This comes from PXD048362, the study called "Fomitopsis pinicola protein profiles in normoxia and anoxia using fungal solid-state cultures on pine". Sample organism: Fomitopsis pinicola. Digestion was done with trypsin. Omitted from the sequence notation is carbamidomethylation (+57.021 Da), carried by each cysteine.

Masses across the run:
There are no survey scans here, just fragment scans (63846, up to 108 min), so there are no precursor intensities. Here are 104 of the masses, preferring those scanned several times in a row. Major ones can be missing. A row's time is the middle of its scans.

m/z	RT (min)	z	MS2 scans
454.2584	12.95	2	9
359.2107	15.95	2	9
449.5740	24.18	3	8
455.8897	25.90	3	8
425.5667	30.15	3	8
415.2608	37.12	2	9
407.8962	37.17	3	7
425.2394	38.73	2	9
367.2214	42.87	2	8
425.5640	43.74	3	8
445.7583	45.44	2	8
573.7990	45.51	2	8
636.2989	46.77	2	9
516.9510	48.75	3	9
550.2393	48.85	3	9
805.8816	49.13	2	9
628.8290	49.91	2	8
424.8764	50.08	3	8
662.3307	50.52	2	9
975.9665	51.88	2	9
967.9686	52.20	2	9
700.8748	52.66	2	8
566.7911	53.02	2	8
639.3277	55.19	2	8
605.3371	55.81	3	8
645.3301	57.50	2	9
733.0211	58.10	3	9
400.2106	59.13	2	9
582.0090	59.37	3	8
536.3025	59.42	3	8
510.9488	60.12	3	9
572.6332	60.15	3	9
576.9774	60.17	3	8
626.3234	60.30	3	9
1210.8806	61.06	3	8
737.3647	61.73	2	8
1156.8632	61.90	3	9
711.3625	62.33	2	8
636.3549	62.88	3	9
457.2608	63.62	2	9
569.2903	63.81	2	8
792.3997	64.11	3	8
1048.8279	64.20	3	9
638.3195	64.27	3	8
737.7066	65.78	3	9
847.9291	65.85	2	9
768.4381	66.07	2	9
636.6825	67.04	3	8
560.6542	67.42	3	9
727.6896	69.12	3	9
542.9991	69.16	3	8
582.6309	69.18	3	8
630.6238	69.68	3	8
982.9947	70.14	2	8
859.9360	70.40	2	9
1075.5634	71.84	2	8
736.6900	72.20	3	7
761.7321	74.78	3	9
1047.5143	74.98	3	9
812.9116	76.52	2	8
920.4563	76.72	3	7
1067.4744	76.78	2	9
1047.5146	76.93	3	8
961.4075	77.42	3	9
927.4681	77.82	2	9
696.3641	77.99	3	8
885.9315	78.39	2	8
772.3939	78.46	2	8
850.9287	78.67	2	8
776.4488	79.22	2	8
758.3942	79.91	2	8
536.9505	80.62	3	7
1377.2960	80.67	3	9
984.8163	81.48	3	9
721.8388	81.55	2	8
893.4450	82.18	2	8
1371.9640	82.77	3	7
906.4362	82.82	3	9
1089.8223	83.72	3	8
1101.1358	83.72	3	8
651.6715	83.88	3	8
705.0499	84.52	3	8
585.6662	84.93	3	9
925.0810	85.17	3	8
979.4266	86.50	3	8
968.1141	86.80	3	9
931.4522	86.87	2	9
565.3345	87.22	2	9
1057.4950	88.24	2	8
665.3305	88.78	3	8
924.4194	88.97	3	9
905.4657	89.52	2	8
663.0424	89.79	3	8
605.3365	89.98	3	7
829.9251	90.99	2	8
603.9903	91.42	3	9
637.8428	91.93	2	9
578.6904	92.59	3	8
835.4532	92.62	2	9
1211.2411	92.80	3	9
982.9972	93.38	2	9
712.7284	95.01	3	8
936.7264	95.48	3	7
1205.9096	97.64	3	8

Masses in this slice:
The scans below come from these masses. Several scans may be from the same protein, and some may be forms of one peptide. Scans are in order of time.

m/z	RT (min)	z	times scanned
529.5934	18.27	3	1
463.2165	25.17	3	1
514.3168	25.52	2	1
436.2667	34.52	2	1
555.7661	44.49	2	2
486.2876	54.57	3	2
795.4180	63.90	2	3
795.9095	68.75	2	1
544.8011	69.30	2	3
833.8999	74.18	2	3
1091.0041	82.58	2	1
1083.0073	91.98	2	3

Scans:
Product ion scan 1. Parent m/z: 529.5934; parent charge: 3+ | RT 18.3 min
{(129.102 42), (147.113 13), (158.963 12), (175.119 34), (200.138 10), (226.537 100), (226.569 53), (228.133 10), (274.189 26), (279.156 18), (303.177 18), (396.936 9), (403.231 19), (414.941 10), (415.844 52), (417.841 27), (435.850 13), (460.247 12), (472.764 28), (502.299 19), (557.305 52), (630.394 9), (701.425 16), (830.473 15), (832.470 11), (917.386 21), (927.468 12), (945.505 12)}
Ions assigned: 175.119 (y1); 274.189 (y2); 460.247 (y4); 557.305 (y5); 279.156 (y5^2+); 200.138 (b2); 917.386 (b8)
Call: AKKDDDDELPEGVR
Confidence: strong, 90%

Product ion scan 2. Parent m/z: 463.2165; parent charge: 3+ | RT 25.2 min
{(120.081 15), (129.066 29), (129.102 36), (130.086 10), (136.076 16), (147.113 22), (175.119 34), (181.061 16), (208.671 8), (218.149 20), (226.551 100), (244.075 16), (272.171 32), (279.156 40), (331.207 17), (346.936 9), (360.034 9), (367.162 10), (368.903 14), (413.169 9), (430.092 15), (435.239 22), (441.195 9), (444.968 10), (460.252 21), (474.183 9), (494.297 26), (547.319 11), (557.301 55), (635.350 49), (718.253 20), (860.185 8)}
Compared with scan 1, this peptide measures about 199.13 Da lighter. Shared peaks include that scan's y1, y4, y5 and y5^2+. Moved by the same mass: scan 1's b8 to 718.253 (b6 here).
Ions assigned: 175.119 (y1); 331.207 (y3); 460.252 (y4); 557.301 (y5); 279.156 (y5^2+); 474.183 (b4); 718.253 (b6)
Call: KDDDDELPEGVR
Confidence: very strong, 99%

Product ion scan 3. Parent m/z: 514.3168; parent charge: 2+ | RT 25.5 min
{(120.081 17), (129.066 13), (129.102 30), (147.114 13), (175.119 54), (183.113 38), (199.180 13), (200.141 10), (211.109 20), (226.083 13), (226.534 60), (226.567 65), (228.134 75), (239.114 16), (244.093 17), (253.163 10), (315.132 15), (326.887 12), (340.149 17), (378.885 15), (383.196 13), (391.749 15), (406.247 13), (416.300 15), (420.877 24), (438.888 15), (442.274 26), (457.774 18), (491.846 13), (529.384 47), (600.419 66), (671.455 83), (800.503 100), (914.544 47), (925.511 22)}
Ions assigned: 175.119 (y1); 416.300 (y3); 529.384 (y4); 600.419 (y5); 671.455 (y6); 800.503 (y7); 914.544 (y8); 457.774 (y8^2+); 228.134 (b2); 391.749 (y7-H2O^2+); 211.109 (b2-NH3); 340.149 (b3-NH3); 200.141 (a2); 226.083 (internal NE-H2O); 244.093 (internal NE); 315.132 (internal NEA)
Call: LNEAAILKR
Confidence: very strong, 99%

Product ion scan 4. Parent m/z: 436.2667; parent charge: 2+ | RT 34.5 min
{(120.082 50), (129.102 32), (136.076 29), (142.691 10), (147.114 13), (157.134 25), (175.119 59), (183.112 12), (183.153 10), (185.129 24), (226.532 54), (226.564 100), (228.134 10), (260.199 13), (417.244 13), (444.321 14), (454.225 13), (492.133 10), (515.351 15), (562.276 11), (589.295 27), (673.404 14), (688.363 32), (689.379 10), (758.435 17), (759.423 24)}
Compared with scan 3, the neutral mass is about 156.10 Da lighter. Shared peaks include that scan's b2. Shifted by that mass: that scan's y3 to 260.199 (y2 here), y5 to 444.321 (y4 here), y6 to 515.351 (y5 here), y8 to 758.435 (y7 here).
Ions assigned: 147.114 (y1); 260.199 (y2); 444.321 (y4); 515.351 (y5); 758.435 (y7); 228.134 (b2); 129.102 (y1-H2O)
Call: LNEAAILK
Confidence: strong, 90%

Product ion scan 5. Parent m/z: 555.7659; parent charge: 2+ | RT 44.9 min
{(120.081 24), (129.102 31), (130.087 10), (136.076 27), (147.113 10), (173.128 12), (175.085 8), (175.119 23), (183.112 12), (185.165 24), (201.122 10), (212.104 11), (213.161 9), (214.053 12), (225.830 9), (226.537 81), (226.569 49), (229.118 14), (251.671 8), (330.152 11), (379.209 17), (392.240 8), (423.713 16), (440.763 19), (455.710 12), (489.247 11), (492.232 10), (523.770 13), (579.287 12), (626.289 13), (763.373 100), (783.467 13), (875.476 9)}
Ions assigned: 175.119 (y1); 379.209 (y3); 579.287 (y5); 763.373 (y7); 455.710 (y8^2+); 201.122 (b2); 183.112 (b2-H2O); 330.152 (b3-H2O); 173.128 (a2); 523.770 (precursor-CH4SO^2+); 120.081 (F immonium)
Call: VTM[Oxidation]PSAEFGR
Confidence: very strong, 99%

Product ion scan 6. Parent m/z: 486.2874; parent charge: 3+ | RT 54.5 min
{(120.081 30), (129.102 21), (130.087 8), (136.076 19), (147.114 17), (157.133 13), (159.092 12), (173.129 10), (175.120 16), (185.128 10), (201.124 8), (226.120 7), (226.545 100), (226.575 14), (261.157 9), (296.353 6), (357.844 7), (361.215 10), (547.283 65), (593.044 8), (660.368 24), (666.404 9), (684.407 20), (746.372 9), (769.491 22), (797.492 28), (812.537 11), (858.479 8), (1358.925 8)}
Ions assigned: 175.120 (y1); 361.215 (y3); 547.283 (y5); 660.368 (y6); 684.407 (b6); 797.492 (b7); 666.404 (b6-H2O); 769.491 (a7)
Call: IVRDLSLLGESVR
Confidence: strong, 90%

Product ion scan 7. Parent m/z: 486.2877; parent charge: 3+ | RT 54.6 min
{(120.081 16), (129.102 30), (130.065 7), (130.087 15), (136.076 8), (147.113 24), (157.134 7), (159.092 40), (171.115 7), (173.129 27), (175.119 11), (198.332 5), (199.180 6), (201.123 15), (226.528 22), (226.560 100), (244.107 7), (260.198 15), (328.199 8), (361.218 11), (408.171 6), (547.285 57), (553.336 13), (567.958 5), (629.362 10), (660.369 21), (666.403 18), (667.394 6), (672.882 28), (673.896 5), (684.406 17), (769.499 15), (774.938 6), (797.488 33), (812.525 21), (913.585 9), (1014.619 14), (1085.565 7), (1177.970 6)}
Same precursor as scan 6 and at about the same time. The peaks in common include scan 6's b6, b7, y1, y3, y5 and y6.
Ions assigned: 175.119 (y1); 361.218 (y3); 547.285 (y5); 660.369 (y6); 684.406 (b6); 797.488 (b7); 769.499 (a7)
Call: IVRDLSLLGESVR
Confidence: strong, 90%

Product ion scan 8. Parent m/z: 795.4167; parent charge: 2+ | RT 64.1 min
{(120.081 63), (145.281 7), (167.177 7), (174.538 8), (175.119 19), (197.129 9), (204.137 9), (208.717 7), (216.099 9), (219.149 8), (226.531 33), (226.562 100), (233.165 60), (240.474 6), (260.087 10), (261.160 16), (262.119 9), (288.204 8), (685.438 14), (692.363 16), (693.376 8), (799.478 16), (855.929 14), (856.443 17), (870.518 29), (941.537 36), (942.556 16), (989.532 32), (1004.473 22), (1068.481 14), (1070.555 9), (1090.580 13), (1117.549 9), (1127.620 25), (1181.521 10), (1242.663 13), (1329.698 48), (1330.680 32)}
Ions assigned: 175.119 (y1); 288.204 (y2); 685.438 (y6); 799.478 (y7); 870.518 (y8); 1127.620 (y11); 1242.663 (y12); 261.160 (b2); 233.165 (a2); 260.087 (internal SDG); 120.081 (F immonium)
Call: FISDGEAANGNILLR
Confidence: very strong, 99%

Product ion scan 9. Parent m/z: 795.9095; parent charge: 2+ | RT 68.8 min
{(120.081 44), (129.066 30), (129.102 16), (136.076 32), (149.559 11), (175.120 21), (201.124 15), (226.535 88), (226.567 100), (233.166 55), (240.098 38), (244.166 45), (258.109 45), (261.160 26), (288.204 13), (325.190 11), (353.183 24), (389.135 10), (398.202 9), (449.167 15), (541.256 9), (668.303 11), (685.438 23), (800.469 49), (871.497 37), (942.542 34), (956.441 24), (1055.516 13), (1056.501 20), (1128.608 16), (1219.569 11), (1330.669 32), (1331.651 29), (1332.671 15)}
Relative to scan 8, this peptide measures about 0.99 Da heavier. The peaks in common include that scan's b2, y1, y2 and y6. Shifted by that mass: scan 8's y7 to 800.469, y8 to 871.497, y11 to 1128.608.
Ions assigned: 175.120 (y1); 288.204 (y2); 685.438 (y6); 800.469 (y7); 871.497 (y8); 942.542 (y9); 1128.608 (y11); 1330.669 (y13); 261.160 (b2); 233.166 (a2); 240.098 (internal GEA-H2O); 258.109 (internal GEA); 389.135 (internal SDGE); 120.081 (F immonium)
Call: FISDGEAAN[Deamidated]GNILLR
Confidence: very strong, 98%

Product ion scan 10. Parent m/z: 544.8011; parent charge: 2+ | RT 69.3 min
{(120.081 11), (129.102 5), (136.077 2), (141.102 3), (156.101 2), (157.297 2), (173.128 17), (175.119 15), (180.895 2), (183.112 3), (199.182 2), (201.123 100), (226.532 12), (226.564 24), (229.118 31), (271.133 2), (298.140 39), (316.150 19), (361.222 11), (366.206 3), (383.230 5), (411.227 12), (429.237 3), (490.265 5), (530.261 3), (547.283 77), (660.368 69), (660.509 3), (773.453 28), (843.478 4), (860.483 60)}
Compared with scan 6, this peptide measures about 368.25 Da lighter. The peaks in common include that scan's y1, y3, y5 and y6. Shifted by that mass: that scan's b6 to 316.150 (b3 here), b7 to 429.237 (b4 here).
Ions assigned: 175.119 (y1); 361.222 (y3); 490.265 (y4); 547.283 (y5); 660.368 (y6); 773.453 (y7); 860.483 (y8); 229.118 (b2); 316.150 (b3); 429.237 (b4); 530.261 (y5-NH3); 298.140 (b3-H2O); 411.227 (b4-H2O); 201.123 (a2)
Call: DLSLLGESVR
Confidence: very strong, 99%

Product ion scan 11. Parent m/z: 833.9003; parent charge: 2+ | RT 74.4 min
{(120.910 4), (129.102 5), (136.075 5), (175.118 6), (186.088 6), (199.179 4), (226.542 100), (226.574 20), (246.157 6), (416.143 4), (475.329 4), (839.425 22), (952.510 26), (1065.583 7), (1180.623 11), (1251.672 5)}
Ions assigned: 175.118 (y1); 246.157 (y2); 839.425 (y7); 952.510 (y8); 1065.583 (y9); 1180.623 (y10); 1251.672 (y11); 186.088 (b2); 416.143 (b4); 136.075 (Y immonium)
Call: ANDDADILSLTYEAR
Confidence: very strong, 99%

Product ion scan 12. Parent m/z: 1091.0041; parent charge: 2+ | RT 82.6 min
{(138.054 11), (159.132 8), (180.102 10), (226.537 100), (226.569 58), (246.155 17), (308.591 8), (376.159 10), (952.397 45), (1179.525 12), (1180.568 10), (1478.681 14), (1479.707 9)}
Ions assigned: 246.155 (y2); 952.397 (y8); 1179.525 (y10); 1478.681 (y13); 376.159 (b3)
Call: LM[Oxidation]DIDVDALNIPDTDYDAR
Confidence: strong, 90%

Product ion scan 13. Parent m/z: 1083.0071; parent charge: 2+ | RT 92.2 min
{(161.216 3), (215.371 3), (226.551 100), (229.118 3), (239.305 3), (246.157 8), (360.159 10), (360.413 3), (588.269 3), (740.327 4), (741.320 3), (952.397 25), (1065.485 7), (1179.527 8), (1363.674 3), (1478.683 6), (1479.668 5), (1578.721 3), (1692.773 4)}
Relative to scan 12, the neutral mass is about 15.99 Da lighter. Shared peaks include that scan's y2, y8, y10 and y13. Moved by the same mass: scan 12's b3 to 360.159.
Ions assigned: 246.157 (y2); 740.327 (y6); 952.397 (y8); 1065.485 (y9); 1179.527 (y10); 1478.683 (y13); 1692.773 (y15); 360.159 (b3); 588.269 (b5)
Call: LMDIDVDALNIPDTDYDAR
Confidence: very strong, 99%

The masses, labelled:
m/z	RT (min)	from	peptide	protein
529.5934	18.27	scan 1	AKKDDDDELPEGVR	DNA sliding clamp PCNA (S8DW16)
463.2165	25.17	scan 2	KDDDDELPEGVR	DNA sliding clamp PCNA (S8DW16)
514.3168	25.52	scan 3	LNEAAILKR	DNA sliding clamp PCNA (S8DW16)
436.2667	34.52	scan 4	LNEAAILK	DNA sliding clamp PCNA (S8DW16)
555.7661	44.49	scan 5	VTM[Oxidation]PSAEFGR	DNA sliding clamp PCNA (S8DW16)
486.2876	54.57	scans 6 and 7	IVRDLSLLGESVR	DNA sliding clamp PCNA (S8DW16)
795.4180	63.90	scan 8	FISDGEAANGNILLR	DNA sliding clamp PCNA (S8DW16)
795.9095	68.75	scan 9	FISDGEAAN[Deamidated]GNILLR	DNA sliding clamp PCNA (S8DW16)
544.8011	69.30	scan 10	DLSLLGESVR	DNA sliding clamp PCNA (S8DW16)
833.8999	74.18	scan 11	ANDDADILSLTYEAR	DNA sliding clamp PCNA (S8DW16)
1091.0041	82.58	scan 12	LM[Oxidation]DIDVDALNIPDTDYDAR	DNA sliding clamp PCNA (S8DW16)
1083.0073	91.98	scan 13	LMDIDVDALNIPDTDYDAR	DNA sliding clamp PCNA (S8DW16)

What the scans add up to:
- Scans 1, 2, 3, 4, 5, 6, 7, 8, 9, 10, 11, 12 and 13: 10 peptides of DNA sliding clamp PCNA (FOMPIDRAFT_1168664, S8DW16, Fomitopsis schrenkii). These scans cover residues 6-14, 92-106, 118-159, 169-183 and 292-305 of its 366 residues.